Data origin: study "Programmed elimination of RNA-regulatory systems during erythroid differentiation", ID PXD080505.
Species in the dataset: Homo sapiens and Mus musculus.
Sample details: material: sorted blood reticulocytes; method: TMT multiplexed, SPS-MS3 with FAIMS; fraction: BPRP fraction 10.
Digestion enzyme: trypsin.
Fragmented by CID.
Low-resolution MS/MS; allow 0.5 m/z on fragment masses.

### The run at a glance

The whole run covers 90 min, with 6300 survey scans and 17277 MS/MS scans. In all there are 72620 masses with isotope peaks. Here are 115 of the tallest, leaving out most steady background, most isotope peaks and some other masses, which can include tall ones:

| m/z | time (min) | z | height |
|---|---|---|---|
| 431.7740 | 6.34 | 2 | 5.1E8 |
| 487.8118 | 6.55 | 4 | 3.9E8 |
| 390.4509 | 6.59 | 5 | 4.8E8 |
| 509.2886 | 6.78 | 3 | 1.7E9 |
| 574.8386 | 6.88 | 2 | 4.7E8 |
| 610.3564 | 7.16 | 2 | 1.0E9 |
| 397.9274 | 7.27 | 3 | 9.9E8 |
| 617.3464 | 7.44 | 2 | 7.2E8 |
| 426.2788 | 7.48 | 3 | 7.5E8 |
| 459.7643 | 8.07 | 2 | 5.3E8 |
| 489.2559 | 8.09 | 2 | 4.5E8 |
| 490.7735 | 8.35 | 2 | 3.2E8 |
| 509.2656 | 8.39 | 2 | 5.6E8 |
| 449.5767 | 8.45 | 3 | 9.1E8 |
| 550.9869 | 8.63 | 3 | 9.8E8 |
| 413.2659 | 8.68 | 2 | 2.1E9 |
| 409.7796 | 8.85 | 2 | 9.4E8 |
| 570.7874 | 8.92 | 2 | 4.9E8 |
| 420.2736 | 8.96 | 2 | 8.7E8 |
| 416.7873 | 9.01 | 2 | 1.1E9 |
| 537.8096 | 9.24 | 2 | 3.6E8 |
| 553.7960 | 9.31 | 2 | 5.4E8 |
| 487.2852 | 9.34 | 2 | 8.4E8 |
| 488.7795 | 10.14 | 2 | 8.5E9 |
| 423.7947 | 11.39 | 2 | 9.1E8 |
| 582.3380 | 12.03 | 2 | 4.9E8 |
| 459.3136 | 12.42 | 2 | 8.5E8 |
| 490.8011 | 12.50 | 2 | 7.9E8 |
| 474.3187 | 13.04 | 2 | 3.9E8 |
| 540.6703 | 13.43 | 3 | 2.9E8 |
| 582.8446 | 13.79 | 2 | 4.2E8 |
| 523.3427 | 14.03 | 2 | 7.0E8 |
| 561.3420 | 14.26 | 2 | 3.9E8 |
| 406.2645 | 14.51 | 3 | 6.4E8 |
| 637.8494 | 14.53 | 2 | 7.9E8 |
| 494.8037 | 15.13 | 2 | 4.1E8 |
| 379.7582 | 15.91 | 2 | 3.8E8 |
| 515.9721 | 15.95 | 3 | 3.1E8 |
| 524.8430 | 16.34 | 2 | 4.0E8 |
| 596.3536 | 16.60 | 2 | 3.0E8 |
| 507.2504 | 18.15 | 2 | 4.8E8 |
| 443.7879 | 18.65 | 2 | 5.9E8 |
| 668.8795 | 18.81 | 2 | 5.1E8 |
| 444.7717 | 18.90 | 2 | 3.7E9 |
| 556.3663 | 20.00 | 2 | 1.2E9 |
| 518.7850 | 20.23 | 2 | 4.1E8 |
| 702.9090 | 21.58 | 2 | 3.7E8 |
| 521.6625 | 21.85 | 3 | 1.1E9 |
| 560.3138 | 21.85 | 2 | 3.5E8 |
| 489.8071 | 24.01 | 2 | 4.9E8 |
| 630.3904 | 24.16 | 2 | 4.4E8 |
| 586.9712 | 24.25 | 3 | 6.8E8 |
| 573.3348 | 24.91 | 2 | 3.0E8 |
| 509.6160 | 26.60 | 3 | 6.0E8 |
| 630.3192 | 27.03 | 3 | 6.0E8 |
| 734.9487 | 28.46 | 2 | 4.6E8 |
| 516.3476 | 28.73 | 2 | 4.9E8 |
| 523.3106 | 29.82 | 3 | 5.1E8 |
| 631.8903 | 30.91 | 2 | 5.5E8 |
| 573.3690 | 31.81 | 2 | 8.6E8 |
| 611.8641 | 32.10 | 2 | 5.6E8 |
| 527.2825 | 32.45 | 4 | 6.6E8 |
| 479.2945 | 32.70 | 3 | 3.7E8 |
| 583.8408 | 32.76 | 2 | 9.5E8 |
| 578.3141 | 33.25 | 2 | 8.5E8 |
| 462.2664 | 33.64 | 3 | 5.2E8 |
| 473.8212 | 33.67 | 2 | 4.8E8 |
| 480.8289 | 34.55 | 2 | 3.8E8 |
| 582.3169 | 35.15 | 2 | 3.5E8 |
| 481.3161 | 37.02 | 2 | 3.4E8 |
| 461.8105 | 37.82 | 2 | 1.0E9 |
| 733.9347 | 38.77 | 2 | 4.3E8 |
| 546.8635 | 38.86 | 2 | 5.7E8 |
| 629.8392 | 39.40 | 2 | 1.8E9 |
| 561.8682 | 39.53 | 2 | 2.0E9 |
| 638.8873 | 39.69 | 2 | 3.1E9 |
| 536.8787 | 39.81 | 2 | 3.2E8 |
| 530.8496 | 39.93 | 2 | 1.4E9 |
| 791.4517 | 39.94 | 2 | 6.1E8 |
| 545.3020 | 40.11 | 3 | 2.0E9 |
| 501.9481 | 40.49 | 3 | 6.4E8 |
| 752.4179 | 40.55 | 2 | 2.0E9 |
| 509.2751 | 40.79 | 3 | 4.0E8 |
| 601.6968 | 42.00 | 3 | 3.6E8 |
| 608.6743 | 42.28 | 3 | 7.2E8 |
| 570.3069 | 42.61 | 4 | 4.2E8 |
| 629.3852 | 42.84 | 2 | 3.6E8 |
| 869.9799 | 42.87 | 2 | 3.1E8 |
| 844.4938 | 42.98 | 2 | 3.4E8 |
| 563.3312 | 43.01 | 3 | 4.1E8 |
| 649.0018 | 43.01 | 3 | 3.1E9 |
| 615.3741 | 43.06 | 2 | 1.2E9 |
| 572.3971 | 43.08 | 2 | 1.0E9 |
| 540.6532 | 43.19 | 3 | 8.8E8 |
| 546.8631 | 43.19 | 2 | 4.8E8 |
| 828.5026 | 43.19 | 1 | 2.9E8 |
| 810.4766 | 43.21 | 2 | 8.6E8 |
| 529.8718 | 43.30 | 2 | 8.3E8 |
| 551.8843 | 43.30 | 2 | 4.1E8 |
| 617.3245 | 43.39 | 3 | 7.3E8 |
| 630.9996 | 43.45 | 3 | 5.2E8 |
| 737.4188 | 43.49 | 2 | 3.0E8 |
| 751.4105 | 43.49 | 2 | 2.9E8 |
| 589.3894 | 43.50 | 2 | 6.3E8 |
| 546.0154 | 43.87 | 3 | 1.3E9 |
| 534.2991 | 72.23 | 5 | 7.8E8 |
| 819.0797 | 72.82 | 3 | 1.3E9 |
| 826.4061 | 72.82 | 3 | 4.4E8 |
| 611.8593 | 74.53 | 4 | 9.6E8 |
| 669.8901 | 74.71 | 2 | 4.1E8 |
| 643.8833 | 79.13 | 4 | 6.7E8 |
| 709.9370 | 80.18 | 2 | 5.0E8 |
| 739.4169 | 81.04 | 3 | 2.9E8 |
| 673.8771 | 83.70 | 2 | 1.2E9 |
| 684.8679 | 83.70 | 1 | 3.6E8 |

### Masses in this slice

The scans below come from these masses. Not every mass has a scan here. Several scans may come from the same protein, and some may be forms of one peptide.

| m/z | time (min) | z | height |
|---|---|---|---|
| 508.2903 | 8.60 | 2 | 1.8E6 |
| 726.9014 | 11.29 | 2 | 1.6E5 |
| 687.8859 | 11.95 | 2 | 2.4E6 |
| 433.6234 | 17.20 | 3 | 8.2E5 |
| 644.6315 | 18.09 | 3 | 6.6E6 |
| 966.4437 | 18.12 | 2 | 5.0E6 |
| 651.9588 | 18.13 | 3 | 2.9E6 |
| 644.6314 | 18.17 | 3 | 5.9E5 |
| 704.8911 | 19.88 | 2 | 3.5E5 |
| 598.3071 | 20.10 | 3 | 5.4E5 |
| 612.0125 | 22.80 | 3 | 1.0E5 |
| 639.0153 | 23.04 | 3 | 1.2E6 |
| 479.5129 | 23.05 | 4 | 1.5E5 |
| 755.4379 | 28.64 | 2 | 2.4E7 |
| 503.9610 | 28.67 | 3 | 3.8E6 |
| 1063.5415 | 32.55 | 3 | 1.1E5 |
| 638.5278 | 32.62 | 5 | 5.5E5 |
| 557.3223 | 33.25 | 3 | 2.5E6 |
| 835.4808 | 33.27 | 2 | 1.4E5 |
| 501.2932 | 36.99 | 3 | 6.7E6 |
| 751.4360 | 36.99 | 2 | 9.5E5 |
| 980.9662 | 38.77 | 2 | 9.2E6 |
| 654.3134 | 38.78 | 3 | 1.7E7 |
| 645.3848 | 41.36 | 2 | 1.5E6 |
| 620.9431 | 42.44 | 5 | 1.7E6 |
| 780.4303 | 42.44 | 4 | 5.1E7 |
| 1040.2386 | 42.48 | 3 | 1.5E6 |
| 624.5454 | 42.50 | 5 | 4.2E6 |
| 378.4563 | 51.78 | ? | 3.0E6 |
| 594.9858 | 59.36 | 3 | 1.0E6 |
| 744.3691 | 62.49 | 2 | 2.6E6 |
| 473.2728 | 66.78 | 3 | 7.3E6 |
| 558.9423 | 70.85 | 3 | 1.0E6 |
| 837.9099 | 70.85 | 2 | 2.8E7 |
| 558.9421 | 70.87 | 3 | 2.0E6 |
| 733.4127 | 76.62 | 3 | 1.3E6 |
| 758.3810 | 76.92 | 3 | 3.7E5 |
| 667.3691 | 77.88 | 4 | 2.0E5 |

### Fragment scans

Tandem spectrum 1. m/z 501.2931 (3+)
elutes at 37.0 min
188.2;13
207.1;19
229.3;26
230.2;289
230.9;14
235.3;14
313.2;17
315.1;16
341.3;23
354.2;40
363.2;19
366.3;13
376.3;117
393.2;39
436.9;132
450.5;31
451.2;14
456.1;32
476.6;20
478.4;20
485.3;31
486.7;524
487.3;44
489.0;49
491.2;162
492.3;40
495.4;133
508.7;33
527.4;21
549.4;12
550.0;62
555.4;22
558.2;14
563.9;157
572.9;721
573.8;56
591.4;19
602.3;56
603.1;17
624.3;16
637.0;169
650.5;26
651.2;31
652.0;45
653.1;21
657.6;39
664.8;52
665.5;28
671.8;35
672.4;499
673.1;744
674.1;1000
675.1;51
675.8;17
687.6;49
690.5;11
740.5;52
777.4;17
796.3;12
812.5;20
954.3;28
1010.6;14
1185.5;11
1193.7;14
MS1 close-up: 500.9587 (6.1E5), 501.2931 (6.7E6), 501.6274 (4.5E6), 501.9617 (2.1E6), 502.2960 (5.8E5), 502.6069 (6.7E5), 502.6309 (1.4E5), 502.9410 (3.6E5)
Peak annotations:
y_1: 376.3
y_2: 527.4
y_7: 1010.6
b_1: 393.2
b_8(2+): 563.9
y_4-18(2+): 354.2
b_4-18: 672.4
p-18(3+): 495.4
Suggested sequence: [TMT6plex]-YVVVSTPEK[TMT6plex], carrying a sodium ion in place of a proton (+21.982 Da) at an undetermined site
Reliability: probable, 90%
Source protein: Basigin (Bsg, P18572)

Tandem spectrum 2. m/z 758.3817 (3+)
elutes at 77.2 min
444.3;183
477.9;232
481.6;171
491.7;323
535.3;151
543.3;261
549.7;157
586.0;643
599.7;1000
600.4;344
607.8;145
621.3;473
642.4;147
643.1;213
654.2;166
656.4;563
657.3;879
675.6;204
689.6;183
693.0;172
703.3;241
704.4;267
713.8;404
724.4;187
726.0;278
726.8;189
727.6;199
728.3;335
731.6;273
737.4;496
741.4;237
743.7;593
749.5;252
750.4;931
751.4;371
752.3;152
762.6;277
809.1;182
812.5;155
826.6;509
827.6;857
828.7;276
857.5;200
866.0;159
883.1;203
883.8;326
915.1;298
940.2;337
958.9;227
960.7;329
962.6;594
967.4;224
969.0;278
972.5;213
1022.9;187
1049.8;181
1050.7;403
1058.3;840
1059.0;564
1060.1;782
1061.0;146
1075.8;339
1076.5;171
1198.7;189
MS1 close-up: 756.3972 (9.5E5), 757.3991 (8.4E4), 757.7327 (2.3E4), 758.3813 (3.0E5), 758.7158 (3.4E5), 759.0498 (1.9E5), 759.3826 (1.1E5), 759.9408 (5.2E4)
Peak annotations:
y_5: 621.3
y_6: 750.4
y_8: 962.6
y_9: 1075.8
y_11(2+): 657.3
y_14(2+): 866.0
b_2: 444.3
b_3: 543.3
b_6: 960.7
b_8: 1198.7
b_8(2+): 599.7
b_9(2+): 656.4
b_11(2+): 762.6
b_13(2+): 883.8
b_14(2+): 940.2
y_6 iso1: 751.4
Suggested sequence: [TMT6plex]-TIVC[Carbamidomethyl]QESELPDELLYGR, carrying a sodium ion in place of a proton (+21.982 Da) at an undetermined site
Reliability: probable, 90%
Source protein: LanC-like protein 2 (Lancl2, Q9JJK2)

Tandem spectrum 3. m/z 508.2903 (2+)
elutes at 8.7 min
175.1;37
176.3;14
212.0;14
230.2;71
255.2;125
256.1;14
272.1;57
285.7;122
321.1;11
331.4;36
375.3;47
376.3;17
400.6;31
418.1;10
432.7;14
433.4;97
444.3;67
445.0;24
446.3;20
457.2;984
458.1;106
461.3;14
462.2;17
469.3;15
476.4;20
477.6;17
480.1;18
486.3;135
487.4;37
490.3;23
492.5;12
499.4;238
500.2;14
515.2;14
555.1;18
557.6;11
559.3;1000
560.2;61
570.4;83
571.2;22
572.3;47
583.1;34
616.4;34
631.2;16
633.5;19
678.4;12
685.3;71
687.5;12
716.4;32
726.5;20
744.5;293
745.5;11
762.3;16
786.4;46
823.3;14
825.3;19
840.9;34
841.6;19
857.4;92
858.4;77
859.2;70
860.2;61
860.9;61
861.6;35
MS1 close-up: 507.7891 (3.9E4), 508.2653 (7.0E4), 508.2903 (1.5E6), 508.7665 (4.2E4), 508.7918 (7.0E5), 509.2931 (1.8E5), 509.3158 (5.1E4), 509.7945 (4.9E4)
Peak annotations:
y_1: 175.1
y_2: 272.1
y_4: 457.2
y_5: 572.3
y_6: 685.3
b_2: 444.3
b_3: 559.3
b_4: 616.4
b_5: 744.5
b_5-18: 726.5
a_5: 716.4
p-18(2+): 499.4
y_4 iso1: 458.1
b_3 iso1: 560.2
b_5 iso1: 745.5
Suggested sequence: [TMT6plex]-TLDGQPR
Reliability: confident, 99%
Source protein: 2-oxoglutarate dehydrogenase complex component E1 (Ogdh, Q60597)

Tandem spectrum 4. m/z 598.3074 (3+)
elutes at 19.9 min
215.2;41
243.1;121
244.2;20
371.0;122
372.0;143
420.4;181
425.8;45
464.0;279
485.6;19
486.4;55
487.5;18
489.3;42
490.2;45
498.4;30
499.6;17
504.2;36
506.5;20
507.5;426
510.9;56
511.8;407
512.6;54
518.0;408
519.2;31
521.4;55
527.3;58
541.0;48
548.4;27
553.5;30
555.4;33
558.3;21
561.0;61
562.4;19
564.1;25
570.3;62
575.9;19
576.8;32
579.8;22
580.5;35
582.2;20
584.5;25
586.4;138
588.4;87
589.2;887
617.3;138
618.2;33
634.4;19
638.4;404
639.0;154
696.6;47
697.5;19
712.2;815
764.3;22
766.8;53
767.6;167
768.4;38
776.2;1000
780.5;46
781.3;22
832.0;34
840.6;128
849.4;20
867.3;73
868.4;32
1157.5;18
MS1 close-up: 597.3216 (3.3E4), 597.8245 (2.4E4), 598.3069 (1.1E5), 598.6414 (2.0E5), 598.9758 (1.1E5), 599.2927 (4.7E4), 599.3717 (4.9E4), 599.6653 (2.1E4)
Peak annotations:
y_2: 490.2
y_4(2+): 372.0
y_6(2+): 464.0
y_7(2+): 507.5
y_8(2+): 589.2
y_9(2+): 638.4
y_10(2+): 712.2
y_11(2+): 776.2
y_12(2+): 840.6
b_2: 243.1
b_3: 371.0
b_5: 617.3
b_7: 867.3
y_5(2+) or y_9-17(3+): 420.4
b_4 or y_11(3+): 518.0
b_5 iso1: 618.2
b_7 iso1: 868.4
Suggested sequence: IEQFVYSSPHDNK[TMT6plex]
Reliability: confident, 99%
Source protein: Serine--tRNA ligase, cytoplasmic (Sars1, P26638)

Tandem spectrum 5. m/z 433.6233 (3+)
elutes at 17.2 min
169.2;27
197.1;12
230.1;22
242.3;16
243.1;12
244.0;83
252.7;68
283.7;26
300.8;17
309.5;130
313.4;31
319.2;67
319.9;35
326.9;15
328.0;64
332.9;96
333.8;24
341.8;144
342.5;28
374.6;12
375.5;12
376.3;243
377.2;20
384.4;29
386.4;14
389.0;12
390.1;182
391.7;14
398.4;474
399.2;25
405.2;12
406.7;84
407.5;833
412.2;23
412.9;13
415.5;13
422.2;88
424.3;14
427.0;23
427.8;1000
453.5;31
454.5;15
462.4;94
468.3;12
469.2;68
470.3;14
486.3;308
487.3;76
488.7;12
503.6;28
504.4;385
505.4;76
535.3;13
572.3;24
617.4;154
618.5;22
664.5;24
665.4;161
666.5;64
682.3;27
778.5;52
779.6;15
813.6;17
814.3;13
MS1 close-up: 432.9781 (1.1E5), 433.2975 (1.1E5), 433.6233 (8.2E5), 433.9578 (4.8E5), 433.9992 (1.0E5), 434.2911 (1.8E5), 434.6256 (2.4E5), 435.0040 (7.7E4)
Peak annotations:
y_1: 376.3
y_2: 504.4
y_2(2+): 252.7
y_3: 617.4
y_3(2+): 309.5
y_5(2+): 407.5
b_2: 486.3
b_2(2+): 244.0
b_4: 682.3
b_4(2+): 341.8
b_5(2+): 398.4
b_6(2+): 462.4
b_4-18: 664.5
b_4-17: 665.4
b_4-18(2+): 332.9
p-18(3+): 427.8
y_1 iso1: 377.2
y_2 iso1: 505.4
y_3 iso1: 618.5
b_4-17 iso1: 666.5
Suggested sequence: QK[TMT6plex]PVLQK[TMT6plex]
Reliability: probable, 95%
Source protein: 2-oxoglutarate dehydrogenase complex component E1 (Ogdh, Q60597)

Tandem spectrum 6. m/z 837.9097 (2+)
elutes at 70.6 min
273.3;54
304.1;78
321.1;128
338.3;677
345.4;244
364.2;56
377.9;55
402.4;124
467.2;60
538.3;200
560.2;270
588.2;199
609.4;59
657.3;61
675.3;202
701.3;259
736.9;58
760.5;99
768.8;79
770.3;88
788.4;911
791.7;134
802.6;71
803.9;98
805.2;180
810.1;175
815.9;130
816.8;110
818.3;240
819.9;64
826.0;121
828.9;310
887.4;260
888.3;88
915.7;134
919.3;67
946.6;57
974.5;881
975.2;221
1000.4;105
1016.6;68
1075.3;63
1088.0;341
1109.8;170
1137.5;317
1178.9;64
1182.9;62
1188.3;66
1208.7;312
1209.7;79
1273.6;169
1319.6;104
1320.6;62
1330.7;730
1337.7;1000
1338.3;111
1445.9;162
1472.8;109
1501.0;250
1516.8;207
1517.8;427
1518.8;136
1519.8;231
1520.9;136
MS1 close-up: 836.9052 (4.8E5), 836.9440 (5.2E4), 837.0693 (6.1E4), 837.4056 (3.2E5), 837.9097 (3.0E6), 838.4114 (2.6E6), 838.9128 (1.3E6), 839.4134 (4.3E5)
Peak annotations:
y_2: 338.3
y_3: 467.2
y_4: 538.3
y_5: 701.3
y_6: 887.4
y_7: 1000.4
y_9: 1273.6
y_10: 1330.7
b_1: 345.4
b_2: 402.4
b_3: 588.2
b_4: 675.3
b_5: 788.4
b_6: 974.5
b_7: 1137.5
b_8: 1208.7
b_9: 1337.7
y_2-17: 321.1
b_4-18: 657.3
b_5-18: 770.3
b_9-18: 1319.6
a_3: 560.2
a_6: 946.6
a_10: 1472.8
p-18(2+): 828.9
y_6 iso1: 888.3
b_8 iso1: 1209.7
b_9-18 iso1: 1320.6
Suggested sequence: [TMT6plex]-DGWSLWYAEYR
Reliability: confident, 99%
Source protein: Elongation factor 1-gamma (Eef1g, Q9D8N0)

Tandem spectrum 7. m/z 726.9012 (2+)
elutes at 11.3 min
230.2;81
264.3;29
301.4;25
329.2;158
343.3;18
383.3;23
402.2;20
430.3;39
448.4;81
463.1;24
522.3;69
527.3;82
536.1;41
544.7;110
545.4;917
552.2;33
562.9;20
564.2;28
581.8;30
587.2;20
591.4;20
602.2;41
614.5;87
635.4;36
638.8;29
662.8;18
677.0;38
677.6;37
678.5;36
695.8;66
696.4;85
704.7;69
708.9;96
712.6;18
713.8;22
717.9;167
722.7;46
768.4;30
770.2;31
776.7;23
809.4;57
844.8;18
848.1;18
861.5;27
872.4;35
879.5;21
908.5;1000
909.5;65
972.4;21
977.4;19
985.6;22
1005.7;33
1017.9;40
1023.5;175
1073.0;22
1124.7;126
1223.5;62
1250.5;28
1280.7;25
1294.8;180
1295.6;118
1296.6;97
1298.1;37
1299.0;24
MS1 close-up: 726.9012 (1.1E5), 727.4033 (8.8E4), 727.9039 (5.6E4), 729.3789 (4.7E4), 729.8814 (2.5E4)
Peak annotations:
y_4: 635.4
y_7: 908.5
y_8: 1023.5
y_9: 1124.7
b_1: 329.2
b_2: 430.3
b_3: 545.4
b_4: 602.2
y_8-18: 1005.7
b_3-18: 527.3
b_8-18: 972.4
a_1: 301.4
a_2: 402.2
a_7: 861.5
p-18(2+): 717.9
y_7 iso1: 909.5
Suggested sequence: [TMT6plex]-VTDGESATSK[TMT6plex]
Reliability: confident, 99%
Source protein: DmX-like protein 1 (DMXL1, Q9Y485, Homo sapiens)

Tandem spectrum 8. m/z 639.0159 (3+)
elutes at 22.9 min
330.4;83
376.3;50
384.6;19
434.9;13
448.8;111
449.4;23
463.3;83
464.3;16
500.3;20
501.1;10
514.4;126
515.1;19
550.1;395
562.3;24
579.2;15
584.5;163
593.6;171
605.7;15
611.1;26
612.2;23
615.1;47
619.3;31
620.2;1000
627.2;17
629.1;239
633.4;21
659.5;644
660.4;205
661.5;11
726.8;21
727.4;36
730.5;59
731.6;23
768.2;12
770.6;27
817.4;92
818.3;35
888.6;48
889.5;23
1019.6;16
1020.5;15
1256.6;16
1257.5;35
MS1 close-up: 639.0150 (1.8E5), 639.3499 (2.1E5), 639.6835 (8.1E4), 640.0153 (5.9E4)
Peak annotations:
y_1: 376.3
y_2: 463.3
y_3: 562.3
y_4: 659.5
y_4(2+): 330.4
y_5: 730.5
y_6: 817.4
y_7: 888.6
y_8: 1019.6
b_5(2+): 448.8
b_6(2+): 514.4
b_7(2+): 550.1
b_8(2+): 593.6
b_9: 1256.6
b_9(2+): 629.1
b_11(2+): 726.8
b_12(2+): 770.6
b_8-18(2+): 584.5
b_9-18(2+) or b_9-17(2+): 620.2
y_2 iso1: 464.3
y_4 iso1: 660.4
y_5 iso1: 731.6
y_6 iso1: 818.3
y_7 iso1: 889.5
Suggested sequence: [TMT6plex]-C[Carbamidomethyl]LHQQMASAPVSK[TMT6plex]
Reliability: confident, 99%
Source protein: FRY like transcription coactivator (Fryl, H3BLH9)

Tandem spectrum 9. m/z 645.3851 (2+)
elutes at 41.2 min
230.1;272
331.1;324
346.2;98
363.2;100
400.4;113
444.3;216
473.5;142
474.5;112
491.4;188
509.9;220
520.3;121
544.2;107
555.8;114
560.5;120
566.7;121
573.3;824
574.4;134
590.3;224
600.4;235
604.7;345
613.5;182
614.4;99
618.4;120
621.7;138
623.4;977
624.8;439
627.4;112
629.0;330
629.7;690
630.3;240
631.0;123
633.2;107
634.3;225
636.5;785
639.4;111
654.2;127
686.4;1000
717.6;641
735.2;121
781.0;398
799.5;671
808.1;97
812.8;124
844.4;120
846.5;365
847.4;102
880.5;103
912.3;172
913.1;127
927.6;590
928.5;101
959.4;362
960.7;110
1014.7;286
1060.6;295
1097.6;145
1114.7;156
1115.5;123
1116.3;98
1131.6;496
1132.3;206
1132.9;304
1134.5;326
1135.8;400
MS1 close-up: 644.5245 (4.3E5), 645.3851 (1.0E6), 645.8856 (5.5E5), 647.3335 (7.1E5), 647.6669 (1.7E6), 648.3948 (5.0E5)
Peak annotations:
y_3: 363.2
y_4: 491.4
y_6: 717.6
y_7: 846.5
y_8: 959.4
b_1: 331.1
b_2: 444.3
b_3: 573.3
b_4: 686.4
b_5: 799.5
b_6: 927.6
b_7: 1014.7
b_8: 1115.5
y_3-17: 346.2
b_8-18: 1097.6
p-18(2+): 636.5
b_3 iso1: 574.4
y_7 iso1: 847.4
b_6 iso1: 928.5
Suggested sequence: [TMT6plex]-TLELLQSTR
Reliability: confident, 99%
Source protein: Transcription elongation factor A protein 1 (Tcea1, P10711)

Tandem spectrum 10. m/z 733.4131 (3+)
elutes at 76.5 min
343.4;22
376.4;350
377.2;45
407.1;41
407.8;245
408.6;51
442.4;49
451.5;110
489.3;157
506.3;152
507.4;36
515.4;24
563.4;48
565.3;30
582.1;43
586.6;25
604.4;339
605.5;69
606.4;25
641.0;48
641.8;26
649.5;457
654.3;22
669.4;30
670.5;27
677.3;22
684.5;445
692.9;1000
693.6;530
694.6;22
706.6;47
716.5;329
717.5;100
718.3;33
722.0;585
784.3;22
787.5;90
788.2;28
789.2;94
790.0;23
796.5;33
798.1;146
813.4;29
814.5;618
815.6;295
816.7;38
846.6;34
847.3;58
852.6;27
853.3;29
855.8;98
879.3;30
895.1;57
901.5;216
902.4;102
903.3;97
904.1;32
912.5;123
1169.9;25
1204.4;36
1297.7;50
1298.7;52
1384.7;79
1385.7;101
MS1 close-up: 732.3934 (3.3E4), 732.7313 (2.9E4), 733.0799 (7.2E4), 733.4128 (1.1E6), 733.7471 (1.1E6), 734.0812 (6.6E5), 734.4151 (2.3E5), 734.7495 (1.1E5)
Peak annotations:
y_1: 376.4
y_2: 489.3
y_3: 604.4
y_4: 717.5
y_5: 814.5
y_5(2+): 407.8
y_6: 901.5
y_6(2+): 451.5
y_7(2+): 515.4
y_11(2+): 706.6
b_2: 506.3
b_4: 716.5
b_5: 787.5
b_10: 1297.7
b_10(2+): 649.5
b_11: 1384.7
b_11(2+): 692.9
b_13(2+): 798.1
b_14(2+): 855.8
b_15(2+): 912.5
y_5-18: 796.5
b_13-18(2+): 789.2
y_1 iso1: 377.2
b_2 iso1: 507.4
y_3 iso1: 605.5
y_4 iso1: 718.3
y_5 iso1: 815.6
y_6 iso1: 902.4
Suggested sequence: [TMT6plex]-LYPIAN[Ammonia-loss]GNNQSPIDIK[TMT6plex]
Reliability: likely, 70%
Other contenders: none of these (unlikely, 30%)
Source protein: Carbonic anhydrase 1 (Ca1, P13634), if the peptide is right

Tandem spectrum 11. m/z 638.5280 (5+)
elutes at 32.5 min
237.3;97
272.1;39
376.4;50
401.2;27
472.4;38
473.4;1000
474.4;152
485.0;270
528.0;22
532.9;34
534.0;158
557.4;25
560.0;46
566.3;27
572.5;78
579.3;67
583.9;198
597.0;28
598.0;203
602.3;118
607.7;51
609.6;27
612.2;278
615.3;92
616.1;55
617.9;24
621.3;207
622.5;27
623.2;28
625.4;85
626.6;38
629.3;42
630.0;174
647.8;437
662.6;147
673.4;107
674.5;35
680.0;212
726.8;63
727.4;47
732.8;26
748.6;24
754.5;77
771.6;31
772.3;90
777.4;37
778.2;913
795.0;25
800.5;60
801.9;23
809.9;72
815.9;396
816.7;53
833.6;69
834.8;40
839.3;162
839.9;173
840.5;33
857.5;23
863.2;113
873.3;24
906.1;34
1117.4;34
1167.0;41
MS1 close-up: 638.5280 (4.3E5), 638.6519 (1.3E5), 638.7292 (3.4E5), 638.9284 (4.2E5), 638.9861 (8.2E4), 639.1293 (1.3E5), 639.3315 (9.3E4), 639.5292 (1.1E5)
Peak annotations:
y_1: 376.4
y_2: 473.4
y_2(2+): 237.3
y_3: 602.3
y_4: 673.4
y_6: 857.5
b_6(2+): 485.0
b_8(2+): 598.0
b_9(2+): 662.6
y_2 iso1: 474.4
y_4 iso1: 674.5
Suggested sequence: [TMT6plex]-K[TMT6plex]AAAPAPEEEM[Oxidation]DEC[Carbamidomethyl]EQALAAEPK[TMT6plex]
Reliability: confident, 99%
Source protein: Elongation factor 1-gamma (Eef1g, Q9D8N0)

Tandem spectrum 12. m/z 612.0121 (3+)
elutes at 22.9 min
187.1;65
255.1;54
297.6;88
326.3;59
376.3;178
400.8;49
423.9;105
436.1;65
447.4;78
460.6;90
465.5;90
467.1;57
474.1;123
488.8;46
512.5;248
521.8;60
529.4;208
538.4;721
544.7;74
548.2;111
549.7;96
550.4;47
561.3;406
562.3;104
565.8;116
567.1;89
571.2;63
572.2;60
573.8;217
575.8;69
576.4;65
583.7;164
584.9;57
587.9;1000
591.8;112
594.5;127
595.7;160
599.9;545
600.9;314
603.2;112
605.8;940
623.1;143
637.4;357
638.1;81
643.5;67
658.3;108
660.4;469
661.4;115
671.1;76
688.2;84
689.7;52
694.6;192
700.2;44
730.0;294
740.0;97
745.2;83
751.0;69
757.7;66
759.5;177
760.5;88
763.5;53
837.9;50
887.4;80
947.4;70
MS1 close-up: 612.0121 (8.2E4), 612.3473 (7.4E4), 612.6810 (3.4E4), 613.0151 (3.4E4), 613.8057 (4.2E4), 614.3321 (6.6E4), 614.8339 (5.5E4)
Peak annotations:
y_1: 376.3
y_2: 447.4
y_3: 561.3
y_4: 660.4
b_6(2+): 423.9
b_7: 947.4
b_9(2+): 587.9
b_10(2+): 637.4
b_11(2+): 694.6
b_12(2+): 730.0
y_4-17: 643.5
b_8-18(2+) or y_8-18(2+): 529.4
y_8(2+) or b_8(2+): 538.4
y_3 iso1: 562.3
y_4 iso1: 661.4
Suggested sequence: [TMT6plex]-SFSAHSTQVVNAK[TMT6plex]
Reliability: confident, 99%
Source protein: Coiled-coil domain containing 28A (Ccdc28a, Q8CEI3)

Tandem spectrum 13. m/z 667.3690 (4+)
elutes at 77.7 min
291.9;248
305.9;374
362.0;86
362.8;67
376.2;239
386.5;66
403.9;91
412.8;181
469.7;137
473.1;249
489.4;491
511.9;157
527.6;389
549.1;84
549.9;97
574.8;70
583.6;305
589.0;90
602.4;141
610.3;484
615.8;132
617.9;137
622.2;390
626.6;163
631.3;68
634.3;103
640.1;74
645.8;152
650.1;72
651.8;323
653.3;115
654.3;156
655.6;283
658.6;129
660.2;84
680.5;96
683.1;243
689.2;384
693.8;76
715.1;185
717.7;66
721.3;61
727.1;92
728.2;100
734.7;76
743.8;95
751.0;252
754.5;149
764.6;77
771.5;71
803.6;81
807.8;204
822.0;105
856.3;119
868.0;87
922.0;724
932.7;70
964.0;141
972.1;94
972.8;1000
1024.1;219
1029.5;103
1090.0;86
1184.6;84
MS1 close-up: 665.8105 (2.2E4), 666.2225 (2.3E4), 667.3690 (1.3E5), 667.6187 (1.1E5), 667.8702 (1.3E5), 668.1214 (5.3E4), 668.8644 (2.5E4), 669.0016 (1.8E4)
Peak annotations:
y_1: 376.2
y_2: 489.4
y_3: 602.4
y_4: 689.2
y_5: 803.6
y_12(2+): 807.8
y_15(2+): 922.0
y_16(2+): 972.8
y_17(2+): 1029.5
b_3: 473.1
b_4: 610.3
b_4(2+): 305.9
b_6(2+): 412.8
b_8(2+): 469.7
b_9(2+): 527.6
b_10(2+): 583.6
b_12(2+): 693.8
b_16(2+): 932.7
b_19(2+): 1090.0
b_10-18(2+): 574.8
b_18-18(2+): 1024.1
Suggested sequence: [TMT6plex]-VGSHITGGDIYGIVNENSLIK[TMT6plex] with a sodium ion in place of a proton (+21.982 Da); the site is not settled
Reliability: probable, 90%
Source protein: V-type proton ATPase catalytic subunit A (Atp6v1a, P50516)

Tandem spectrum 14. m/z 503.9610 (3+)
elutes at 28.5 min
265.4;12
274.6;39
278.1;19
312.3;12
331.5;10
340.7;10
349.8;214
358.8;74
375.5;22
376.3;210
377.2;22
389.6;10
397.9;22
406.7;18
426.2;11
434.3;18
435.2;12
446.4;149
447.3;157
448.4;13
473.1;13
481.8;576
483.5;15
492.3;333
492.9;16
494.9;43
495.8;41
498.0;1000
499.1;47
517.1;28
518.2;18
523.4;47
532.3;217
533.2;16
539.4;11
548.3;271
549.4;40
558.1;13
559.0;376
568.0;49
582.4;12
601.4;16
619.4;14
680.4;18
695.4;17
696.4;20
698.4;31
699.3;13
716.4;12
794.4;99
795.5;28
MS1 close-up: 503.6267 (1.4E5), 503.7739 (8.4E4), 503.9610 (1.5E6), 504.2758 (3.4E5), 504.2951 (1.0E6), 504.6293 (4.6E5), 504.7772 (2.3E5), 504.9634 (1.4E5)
Peak annotations:
y_1: 376.3
y_2: 447.3
y_3: 548.3
y_3(2+): 274.6
y_5(2+): 358.8
b_3: 517.1
b_5: 794.4
b_6(2+): 446.4
b_7(2+): 481.8
b_9(2+): 568.0
y_5-18: 698.4
y_5-18(2+): 349.8
b_8-18(2+): 523.4
b_9-18(2+): 559.0
p-18(3+): 498.0
y_1 iso1: 377.2
y_2 iso1: 448.4
y_3 iso1: 549.4
y_5-18 iso1: 699.3
b_5 iso1: 795.5
Suggested sequence: [TMT6plex]-SISYNPATAK[TMT6plex]
Reliability: confident, 99%
Source protein: Carbonic anhydrase 1 (Ca1, P13634)

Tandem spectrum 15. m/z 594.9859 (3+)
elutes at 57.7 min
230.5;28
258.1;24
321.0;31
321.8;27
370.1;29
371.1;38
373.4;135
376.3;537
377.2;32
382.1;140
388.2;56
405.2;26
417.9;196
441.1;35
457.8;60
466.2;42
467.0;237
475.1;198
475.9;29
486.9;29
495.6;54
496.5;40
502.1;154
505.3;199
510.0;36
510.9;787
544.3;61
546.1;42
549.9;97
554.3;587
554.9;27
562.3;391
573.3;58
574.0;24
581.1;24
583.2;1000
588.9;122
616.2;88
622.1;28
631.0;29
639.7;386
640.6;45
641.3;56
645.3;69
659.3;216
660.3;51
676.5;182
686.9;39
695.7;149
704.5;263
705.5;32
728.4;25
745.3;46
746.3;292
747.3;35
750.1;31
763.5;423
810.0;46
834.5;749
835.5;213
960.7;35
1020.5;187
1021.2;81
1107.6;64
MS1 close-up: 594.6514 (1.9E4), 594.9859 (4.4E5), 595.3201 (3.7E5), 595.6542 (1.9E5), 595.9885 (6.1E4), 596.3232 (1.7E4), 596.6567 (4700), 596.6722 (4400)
Peak annotations:
y_1: 376.3
y_2: 505.3
y_3: 562.3
y_4: 676.5
b_4: 616.2
b_6: 834.5
b_6(2+): 417.9
b_8: 1107.6
b_8(2+): 554.3
b_10(2+): 639.7
b_11(2+): 704.5
y_3-18: 544.3
y_4-17: 659.3
y_5(2+) or b_5(2+): 382.1
y_6(2+) or a_3: 475.1
y_7(2+) or b_7(2+): 510.9
y_5-17 or b_5-17: 746.3
y_5 or b_5: 763.5
y_7 or b_7: 1020.5
y_1 iso1: 377.2
y_4-17 iso1: 660.3
b_6 iso1: 835.5
Suggested sequence: [TMT6plex]-DGTLFAWSNGEK[TMT6plex]
Reliability: confident, 99%
Source protein: Eukaryotic translation initiation factor 2A (Eif2a, Q8BJW6)

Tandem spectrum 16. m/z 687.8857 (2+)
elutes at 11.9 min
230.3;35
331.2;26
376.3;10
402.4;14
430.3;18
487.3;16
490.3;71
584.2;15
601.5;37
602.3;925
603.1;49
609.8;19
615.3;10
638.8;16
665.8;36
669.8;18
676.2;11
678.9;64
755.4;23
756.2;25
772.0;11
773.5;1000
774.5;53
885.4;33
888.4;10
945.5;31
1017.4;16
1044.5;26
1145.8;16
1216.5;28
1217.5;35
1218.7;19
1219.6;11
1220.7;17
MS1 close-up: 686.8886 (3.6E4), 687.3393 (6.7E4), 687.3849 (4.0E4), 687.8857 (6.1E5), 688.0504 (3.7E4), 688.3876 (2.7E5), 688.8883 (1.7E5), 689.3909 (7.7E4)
Peak annotations:
y_2: 490.3
y_5: 773.5
y_7: 945.5
y_8: 1044.5
b_1: 331.2
b_2: 430.3
b_3: 487.3
b_4: 602.3
b_7: 885.4
y_5-18: 755.4
p-18(2+): 678.9
y_5 iso1: 774.5
Suggested sequence: [TMT6plex]-TVGDPGENK[TMT6plex]
Reliability: confident, 99%
Source protein: FRY like transcription coactivator (Fryl, H3BLH9)

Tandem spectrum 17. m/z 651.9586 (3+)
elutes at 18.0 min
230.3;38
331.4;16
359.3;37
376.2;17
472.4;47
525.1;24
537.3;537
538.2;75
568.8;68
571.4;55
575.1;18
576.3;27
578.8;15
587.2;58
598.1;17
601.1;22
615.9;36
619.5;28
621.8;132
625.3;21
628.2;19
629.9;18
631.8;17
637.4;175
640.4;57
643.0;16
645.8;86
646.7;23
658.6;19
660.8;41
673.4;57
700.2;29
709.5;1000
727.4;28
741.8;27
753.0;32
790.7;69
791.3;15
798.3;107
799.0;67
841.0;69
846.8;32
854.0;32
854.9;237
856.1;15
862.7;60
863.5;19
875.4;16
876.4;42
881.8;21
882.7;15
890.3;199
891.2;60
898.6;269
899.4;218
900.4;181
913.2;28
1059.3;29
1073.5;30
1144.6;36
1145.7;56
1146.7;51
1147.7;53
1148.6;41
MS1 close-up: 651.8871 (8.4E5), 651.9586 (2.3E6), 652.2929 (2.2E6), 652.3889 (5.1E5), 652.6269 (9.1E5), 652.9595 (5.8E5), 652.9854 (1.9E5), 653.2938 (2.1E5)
Peak annotations: -
Suggested sequence: unidentified

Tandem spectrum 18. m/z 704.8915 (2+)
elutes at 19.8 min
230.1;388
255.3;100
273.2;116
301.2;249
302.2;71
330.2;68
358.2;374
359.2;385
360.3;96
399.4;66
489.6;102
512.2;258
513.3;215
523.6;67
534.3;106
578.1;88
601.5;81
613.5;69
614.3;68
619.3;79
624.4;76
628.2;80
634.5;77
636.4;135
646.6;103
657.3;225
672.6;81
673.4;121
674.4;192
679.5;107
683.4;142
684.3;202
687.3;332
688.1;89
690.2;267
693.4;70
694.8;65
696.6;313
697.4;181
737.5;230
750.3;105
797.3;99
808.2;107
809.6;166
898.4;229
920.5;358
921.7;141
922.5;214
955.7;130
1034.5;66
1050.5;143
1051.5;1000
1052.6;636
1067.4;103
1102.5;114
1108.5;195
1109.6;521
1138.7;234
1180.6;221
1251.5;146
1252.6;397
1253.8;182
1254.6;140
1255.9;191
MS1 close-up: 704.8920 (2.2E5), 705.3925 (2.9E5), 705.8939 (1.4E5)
Peak annotations:
y_3: 359.2
y_5: 601.5
y_11: 1051.5
y_12: 1108.5
b_1: 301.2
b_2: 358.2
b_4: 512.2
b_7: 737.5
b_10: 1050.5
y_11-17: 1034.5
a_1: 273.2
a_2: 330.2
y_3 iso1: 360.3
y_11 iso1: 1052.6
Suggested sequence: [TMT6plex]-AGPGPGAALESPR
Reliability: confident, 99%
Source protein: E3 ubiquitin-protein ligase HECTD3 (Hectd3, Q3U487)

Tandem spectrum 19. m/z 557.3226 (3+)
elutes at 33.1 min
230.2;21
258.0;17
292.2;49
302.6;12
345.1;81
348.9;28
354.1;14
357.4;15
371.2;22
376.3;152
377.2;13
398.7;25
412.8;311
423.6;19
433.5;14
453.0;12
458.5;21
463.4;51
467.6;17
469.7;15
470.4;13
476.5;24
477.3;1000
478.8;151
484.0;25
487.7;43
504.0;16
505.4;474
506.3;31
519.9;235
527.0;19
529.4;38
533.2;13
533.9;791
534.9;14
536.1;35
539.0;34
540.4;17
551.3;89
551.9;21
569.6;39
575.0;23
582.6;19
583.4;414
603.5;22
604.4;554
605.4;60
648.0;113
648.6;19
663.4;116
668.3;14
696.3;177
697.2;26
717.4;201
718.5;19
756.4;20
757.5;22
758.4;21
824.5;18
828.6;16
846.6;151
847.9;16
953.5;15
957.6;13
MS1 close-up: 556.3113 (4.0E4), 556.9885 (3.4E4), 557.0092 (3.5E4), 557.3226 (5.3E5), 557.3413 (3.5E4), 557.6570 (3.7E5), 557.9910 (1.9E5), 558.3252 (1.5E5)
Peak annotations:
y_1: 376.3
y_2: 505.4
y_3: 604.4
y_4: 717.4
y_5: 846.6
y_9(2+): 663.4
b_1: 345.1
b_3(2+): 292.2
b_4: 696.3
b_4(2+): 348.9
b_5(2+): 412.8
b_6(2+): 477.3
b_7(2+): 533.9
b_9(2+): 648.0
y_6-18(2+): 478.8
b_8(2+) or b_3: 583.4
p-18(3+): 551.3
y_1 iso1: 377.2
y_2 iso1: 506.3
y_3 iso1: 605.4
b_4 iso1: 697.2
y_4 iso1: 718.5
Suggested sequence: [TMT6plex]-DTHIQEIVEK[TMT6plex]
Reliability: confident, 99%
Source protein: Nicotinamide/nicotinic acid mononucleotide adenylyltransferase 3 (Nmnat3, Q99JR6)

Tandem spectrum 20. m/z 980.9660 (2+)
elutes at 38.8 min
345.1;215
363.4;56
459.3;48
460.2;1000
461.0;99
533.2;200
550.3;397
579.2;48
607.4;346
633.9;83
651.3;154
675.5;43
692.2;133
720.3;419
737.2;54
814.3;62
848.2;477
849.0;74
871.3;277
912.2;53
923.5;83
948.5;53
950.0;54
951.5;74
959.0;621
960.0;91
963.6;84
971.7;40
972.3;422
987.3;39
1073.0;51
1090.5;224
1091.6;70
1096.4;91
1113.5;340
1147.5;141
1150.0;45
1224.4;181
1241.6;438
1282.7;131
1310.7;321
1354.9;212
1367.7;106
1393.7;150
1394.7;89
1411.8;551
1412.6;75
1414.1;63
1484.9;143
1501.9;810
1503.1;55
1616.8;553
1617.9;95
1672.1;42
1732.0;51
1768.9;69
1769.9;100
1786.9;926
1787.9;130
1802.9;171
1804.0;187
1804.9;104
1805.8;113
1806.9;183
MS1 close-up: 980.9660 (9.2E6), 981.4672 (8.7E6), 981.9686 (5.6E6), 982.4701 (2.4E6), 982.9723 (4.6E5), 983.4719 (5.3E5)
Peak annotations:
y_4: 550.3
y_5: 651.3
y_6: 814.3
y_7: 871.3
y_9: 1113.5
y_10: 1241.6
y_11: 1354.9
y_12: 1501.9
y_13: 1616.8
b_1: 345.1
b_2: 460.2
b_3: 607.4
b_4: 720.3
b_5: 848.2
b_7: 1090.5
b_8: 1147.5
b_9: 1310.7
b_10: 1411.8
b_13: 1786.9
y_4-17: 533.2
y_9-17: 1096.4
y_10-17: 1224.4
b_10-18: 1393.7
b_13-18: 1768.9
b_13-17: 1769.9
a_3: 579.2
a_4: 692.2
a_6: 948.5
a_9: 1282.7
p-18(2+): 972.3
b_5 iso1: 849.0
b_7 iso1: 1091.6
b_10 iso1: 1412.6
y_12 iso1: 1503.1
y_13 iso1: 1617.9
b_13 iso1: 1787.9
Suggested sequence: [TMT6plex]-DDFLQQNGYTPYDR
Reliability: confident, 99%
Source protein: V-type proton ATPase catalytic subunit A (Atp6v1a, P50516)

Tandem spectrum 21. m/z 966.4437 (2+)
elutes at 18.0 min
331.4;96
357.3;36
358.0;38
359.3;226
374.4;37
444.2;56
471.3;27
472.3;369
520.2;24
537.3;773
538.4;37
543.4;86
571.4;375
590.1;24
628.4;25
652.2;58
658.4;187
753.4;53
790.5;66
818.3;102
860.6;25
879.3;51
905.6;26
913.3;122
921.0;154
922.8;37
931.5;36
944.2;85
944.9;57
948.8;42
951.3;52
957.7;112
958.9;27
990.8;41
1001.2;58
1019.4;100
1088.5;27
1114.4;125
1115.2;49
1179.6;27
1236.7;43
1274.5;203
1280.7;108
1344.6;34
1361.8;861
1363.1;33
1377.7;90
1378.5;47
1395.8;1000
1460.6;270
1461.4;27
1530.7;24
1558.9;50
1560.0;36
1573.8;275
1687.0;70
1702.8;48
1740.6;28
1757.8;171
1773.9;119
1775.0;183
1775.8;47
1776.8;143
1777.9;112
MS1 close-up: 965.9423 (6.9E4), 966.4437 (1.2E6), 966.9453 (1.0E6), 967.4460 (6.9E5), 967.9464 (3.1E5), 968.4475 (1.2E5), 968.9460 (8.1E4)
Peak annotations:
y_3: 374.4
y_4: 537.3
y_5: 652.2
y_6: 753.4
y_7: 913.3
y_9: 1114.4
y_10: 1274.5
y_11: 1361.8
y_12: 1460.6
y_13: 1573.8
b_1: 359.3
b_2: 472.3
b_3: 571.4
b_4: 658.4
b_5: 818.3
b_6: 905.6
b_7: 1019.4
b_8: 1179.6
b_9: 1280.7
b_10: 1395.8
b_11: 1558.9
b_12: 1687.0
b_13: 1757.8
y_3-17: 357.3
y_4-17: 520.2
y_11-17: 1344.6
b_10-18: 1377.7
b_13-17: 1740.6
a_1: 331.4
a_2: 444.2
a_3: 543.4
a_5: 790.5
a_11: 1530.7
p-18(2+): 957.7
y_4 iso1: 538.4
y_9 iso1: 1115.2
b_11 iso1: 1560.0
Suggested sequence: [TMT6plex]-ELVSC[Carbamidomethyl]SNC[Carbamidomethyl]TDYQAR
Reliability: confident, 99%
Source protein: Serine--tRNA ligase, cytoplasmic (Sars1, P26638)

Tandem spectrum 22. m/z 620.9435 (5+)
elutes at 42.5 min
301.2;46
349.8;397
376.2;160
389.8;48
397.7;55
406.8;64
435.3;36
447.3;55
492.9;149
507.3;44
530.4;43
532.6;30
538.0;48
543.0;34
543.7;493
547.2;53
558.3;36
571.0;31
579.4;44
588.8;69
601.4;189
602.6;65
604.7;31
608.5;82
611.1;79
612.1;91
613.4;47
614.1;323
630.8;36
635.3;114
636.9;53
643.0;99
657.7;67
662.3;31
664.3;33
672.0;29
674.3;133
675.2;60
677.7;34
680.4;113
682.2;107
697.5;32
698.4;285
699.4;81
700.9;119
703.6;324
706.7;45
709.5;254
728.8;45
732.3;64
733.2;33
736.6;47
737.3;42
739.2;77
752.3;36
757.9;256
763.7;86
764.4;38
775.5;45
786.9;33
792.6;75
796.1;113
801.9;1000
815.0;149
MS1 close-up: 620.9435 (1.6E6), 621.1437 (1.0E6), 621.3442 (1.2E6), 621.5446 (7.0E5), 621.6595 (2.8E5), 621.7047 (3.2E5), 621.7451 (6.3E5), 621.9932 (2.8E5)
Peak annotations:
y_1: 376.2
y_2: 447.3
y_3: 530.4
y_4: 601.4
y_5: 698.4
y_5(2+): 349.8
b_3: 547.2
b_5: 732.3
b_7(2+): 492.9
b_11(2+): 815.0
b_11(3+): 543.7
b_13(3+): 614.1
b_16(3+): 709.5
b_18(3+): 801.9
y_5-18 or b_15(3+): 680.4
y_5 iso1: 699.4
b_5 iso1: 733.2
Suggested sequence: [TMT6plex]-TSEANHDSSLK[TMT6plex]PLSISYNPAT[Dehydrated]AK[TMT6plex]
Reliability: probable, 90%
Source protein: Carbonic anhydrase 1 (Ca1, P13634)

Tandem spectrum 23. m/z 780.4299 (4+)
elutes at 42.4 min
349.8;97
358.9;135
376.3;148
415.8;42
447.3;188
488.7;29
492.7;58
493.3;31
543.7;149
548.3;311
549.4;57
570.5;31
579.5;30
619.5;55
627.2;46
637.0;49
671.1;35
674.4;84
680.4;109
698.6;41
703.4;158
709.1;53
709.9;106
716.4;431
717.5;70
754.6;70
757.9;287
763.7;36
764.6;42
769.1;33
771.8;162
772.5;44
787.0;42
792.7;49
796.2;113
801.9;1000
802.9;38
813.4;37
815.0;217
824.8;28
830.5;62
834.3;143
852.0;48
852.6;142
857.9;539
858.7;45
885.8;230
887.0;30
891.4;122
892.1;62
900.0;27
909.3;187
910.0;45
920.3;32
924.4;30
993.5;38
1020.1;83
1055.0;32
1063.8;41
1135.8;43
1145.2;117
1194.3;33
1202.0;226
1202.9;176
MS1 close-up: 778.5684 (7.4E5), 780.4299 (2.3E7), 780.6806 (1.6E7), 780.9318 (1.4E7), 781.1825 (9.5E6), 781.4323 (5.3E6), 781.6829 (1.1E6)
Relative to scan 22, this peptide measures about 18.01 Da heavier. Recurring here: scan 22's b_11(2+), b_11(3+), b_18(3+), y_1 and y_2. Moved by the same mass, divided by the ion's charge: scan 22's y_3 to 548.3, y_4 to 619.5, y_5 to 716.4, y_5(2+) to 358.9.
Peak annotations:
y_1: 376.3
y_2: 447.3
y_3: 548.3
y_4: 619.5
y_5: 716.4
y_5(2+): 358.9
y_6: 830.5
y_7: 993.5
y_18(2+): 1194.3
b_11(2+): 815.0
b_11(3+): 543.7
b_15(2+): 1020.1
b_15(3+): 680.4
b_17(2+): 1145.2
b_18(2+): 1202.0
b_18(3+): 801.9
b_19(3+): 834.3
b_20(3+): 857.9
y_6-17: 813.4
y_3 iso1: 549.4
y_5 iso1: 717.5
Suggested sequence: [TMT6plex]-TSEANHDSSLK[TMT6plex]PLSISYNPATAK[TMT6plex]
Reliability: confident, 99%
Source protein: Carbonic anhydrase 1 (Ca1, P13634)

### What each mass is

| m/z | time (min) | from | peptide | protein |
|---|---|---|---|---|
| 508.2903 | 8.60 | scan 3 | [TMT6plex]-TLDGQPR | Ogdh |
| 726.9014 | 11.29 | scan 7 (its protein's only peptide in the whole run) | [TMT6plex]-VTDGESATSK[TMT6plex] | DMXL1 (rests on one peptide) |
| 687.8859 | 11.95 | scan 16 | [TMT6plex]-TVGDPGENK[TMT6plex] | Fryl |
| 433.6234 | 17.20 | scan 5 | QK[TMT6plex]PVLQK[TMT6plex] | Ogdh |
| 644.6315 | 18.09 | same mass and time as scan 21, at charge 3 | [TMT6plex]-ELVSC[Carbamidomethyl]SNC[Carbamidomethyl]TDYQAR | Sars1 |
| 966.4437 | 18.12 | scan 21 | [TMT6plex]-ELVSC[Carbamidomethyl]SNC[Carbamidomethyl]TDYQAR | Sars1 |
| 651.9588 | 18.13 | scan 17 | not assigned | - |
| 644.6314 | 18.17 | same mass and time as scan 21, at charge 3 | [TMT6plex]-ELVSC[Carbamidomethyl]SNC[Carbamidomethyl]TDYQAR | Sars1 |
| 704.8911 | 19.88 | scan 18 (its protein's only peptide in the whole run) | [TMT6plex]-AGPGPGAALESPR | Hectd3 (rests on one peptide) |
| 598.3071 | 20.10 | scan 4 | IEQFVYSSPHDNK[TMT6plex] | Sars1 |
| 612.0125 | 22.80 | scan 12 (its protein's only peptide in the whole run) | [TMT6plex]-SFSAHSTQVVNAK[TMT6plex] | Ccdc28a (rests on one peptide) |
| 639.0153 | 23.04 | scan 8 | [TMT6plex]-C[Carbamidomethyl]LHQQMASAPVSK[TMT6plex] | Fryl |
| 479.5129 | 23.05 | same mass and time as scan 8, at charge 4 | [TMT6plex]-C[Carbamidomethyl]LHQQMASAPVSK[TMT6plex] | Fryl |
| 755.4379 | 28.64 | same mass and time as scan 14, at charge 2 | [TMT6plex]-SISYNPATAK[TMT6plex] | Ca1 |
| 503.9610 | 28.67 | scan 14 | [TMT6plex]-SISYNPATAK[TMT6plex] | Ca1 |
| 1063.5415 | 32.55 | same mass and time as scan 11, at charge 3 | [TMT6plex]-K[TMT6plex]AAAPAPEEEM[Oxidation]DEC[Carbamidomethyl]EQALAAEPK[TMT6plex] | Eef1g |
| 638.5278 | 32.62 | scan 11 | [TMT6plex]-K[TMT6plex]AAAPAPEEEM[Oxidation]DEC[Carbamidomethyl]EQALAAEPK[TMT6plex] | Eef1g |
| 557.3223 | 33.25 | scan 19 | [TMT6plex]-DTHIQEIVEK[TMT6plex] | Nmnat3 |
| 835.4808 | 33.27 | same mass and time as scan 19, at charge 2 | [TMT6plex]-DTHIQEIVEK[TMT6plex] | Nmnat3 |
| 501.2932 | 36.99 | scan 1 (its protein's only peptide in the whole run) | [TMT6plex]-YVVVSTPEK[TMT6plex] with a sodium ion in place of a proton (+21.982 Da); the site is not settled | Bsg (rests on one peptide) |
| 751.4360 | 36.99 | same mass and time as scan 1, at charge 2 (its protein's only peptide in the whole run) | [TMT6plex]-YVVVSTPEK[TMT6plex] + a sodium ion in place of a proton (+21.982 Da) (site open) | Bsg (rests on one peptide) |
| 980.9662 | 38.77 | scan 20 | [TMT6plex]-DDFLQQNGYTPYDR | Atp6v1a |
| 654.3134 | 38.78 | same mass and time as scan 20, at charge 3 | [TMT6plex]-DDFLQQNGYTPYDR | Atp6v1a |
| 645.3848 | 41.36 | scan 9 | [TMT6plex]-TLELLQSTR | Tcea1 |
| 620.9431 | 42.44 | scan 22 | [TMT6plex]-TSEANHDSSLK[TMT6plex]PLSISYNPAT[Dehydrated]AK[TMT6plex] | Ca1 |
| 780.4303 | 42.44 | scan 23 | [TMT6plex]-TSEANHDSSLK[TMT6plex]PLSISYNPATAK[TMT6plex] | Ca1 |
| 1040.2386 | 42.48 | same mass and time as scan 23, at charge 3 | [TMT6plex]-TSEANHDSSLK[TMT6plex]PLSISYNPATAK[TMT6plex] | Ca1 |
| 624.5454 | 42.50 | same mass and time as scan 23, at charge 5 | [TMT6plex]-TSEANHDSSLK[TMT6plex]PLSISYNPATAK[TMT6plex] | Ca1 |
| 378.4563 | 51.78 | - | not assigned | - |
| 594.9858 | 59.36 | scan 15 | [TMT6plex]-DGTLFAWSNGEK[TMT6plex] | Eif2a |
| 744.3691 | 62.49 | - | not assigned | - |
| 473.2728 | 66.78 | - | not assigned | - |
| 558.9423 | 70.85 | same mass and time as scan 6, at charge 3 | [TMT6plex]-DGWSLWYAEYR | Eef1g |
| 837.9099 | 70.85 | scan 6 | [TMT6plex]-DGWSLWYAEYR | Eef1g |
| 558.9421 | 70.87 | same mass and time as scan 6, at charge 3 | [TMT6plex]-DGWSLWYAEYR | Eef1g |
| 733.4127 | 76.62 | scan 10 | [TMT6plex]-LYPIAN[Ammonia-loss]GNNQSPIDIK[TMT6plex] (uncertain) | Ca1, if the peptide is right |
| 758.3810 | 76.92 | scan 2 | [TMT6plex]-TIVC[Carbamidomethyl]QESELPDELLYGR plus a sodium ion in place of a proton (+21.982 Da), site not determined | Lancl2 |
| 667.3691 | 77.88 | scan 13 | [TMT6plex]-VGSHITGGDIYGIVNENSLIK[TMT6plex] with a sodium ion in place of a proton (+21.982 Da); the site is not settled | Atp6v1a |

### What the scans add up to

- Scans 3 and 5: 2 peptides of 2-oxoglutarate dehydrogenase complex component E1 (Ogdh, Q60597). These scans cover residues 533-539 and 594-600 of its 1023 residues.
- Scans 4 and 21: 2 peptides of Serine--tRNA ligase, cytoplasmic (Sars1, P26638). These scans cover residues 324-336 and 391-404 of its 512 residues.
- Scans 6 and 11: 2 peptides of Elongation factor 1-gamma (Eef1g, Q9D8N0). These scans cover residues 253-275 and 317-327 of its 437 residues.
- Scans 8 and 16: 2 peptides of FRY like transcription coactivator (Fryl, H3BLH9). These scans cover residues 45-53 and 62-74 of its 129 residues.
- Scans 13 and 20: 2 peptides of V-type proton ATPase catalytic subunit A (Atp6v1a, P50516). These scans cover residues 143-163 and 517-530 of its 617 residues.
- Scans 14, 22 and 23: 2 peptides of Carbonic anhydrase 1 (Ca1, P13634). These scans cover residues 36-58 of its 261 residues. Scan 10 may belong here too.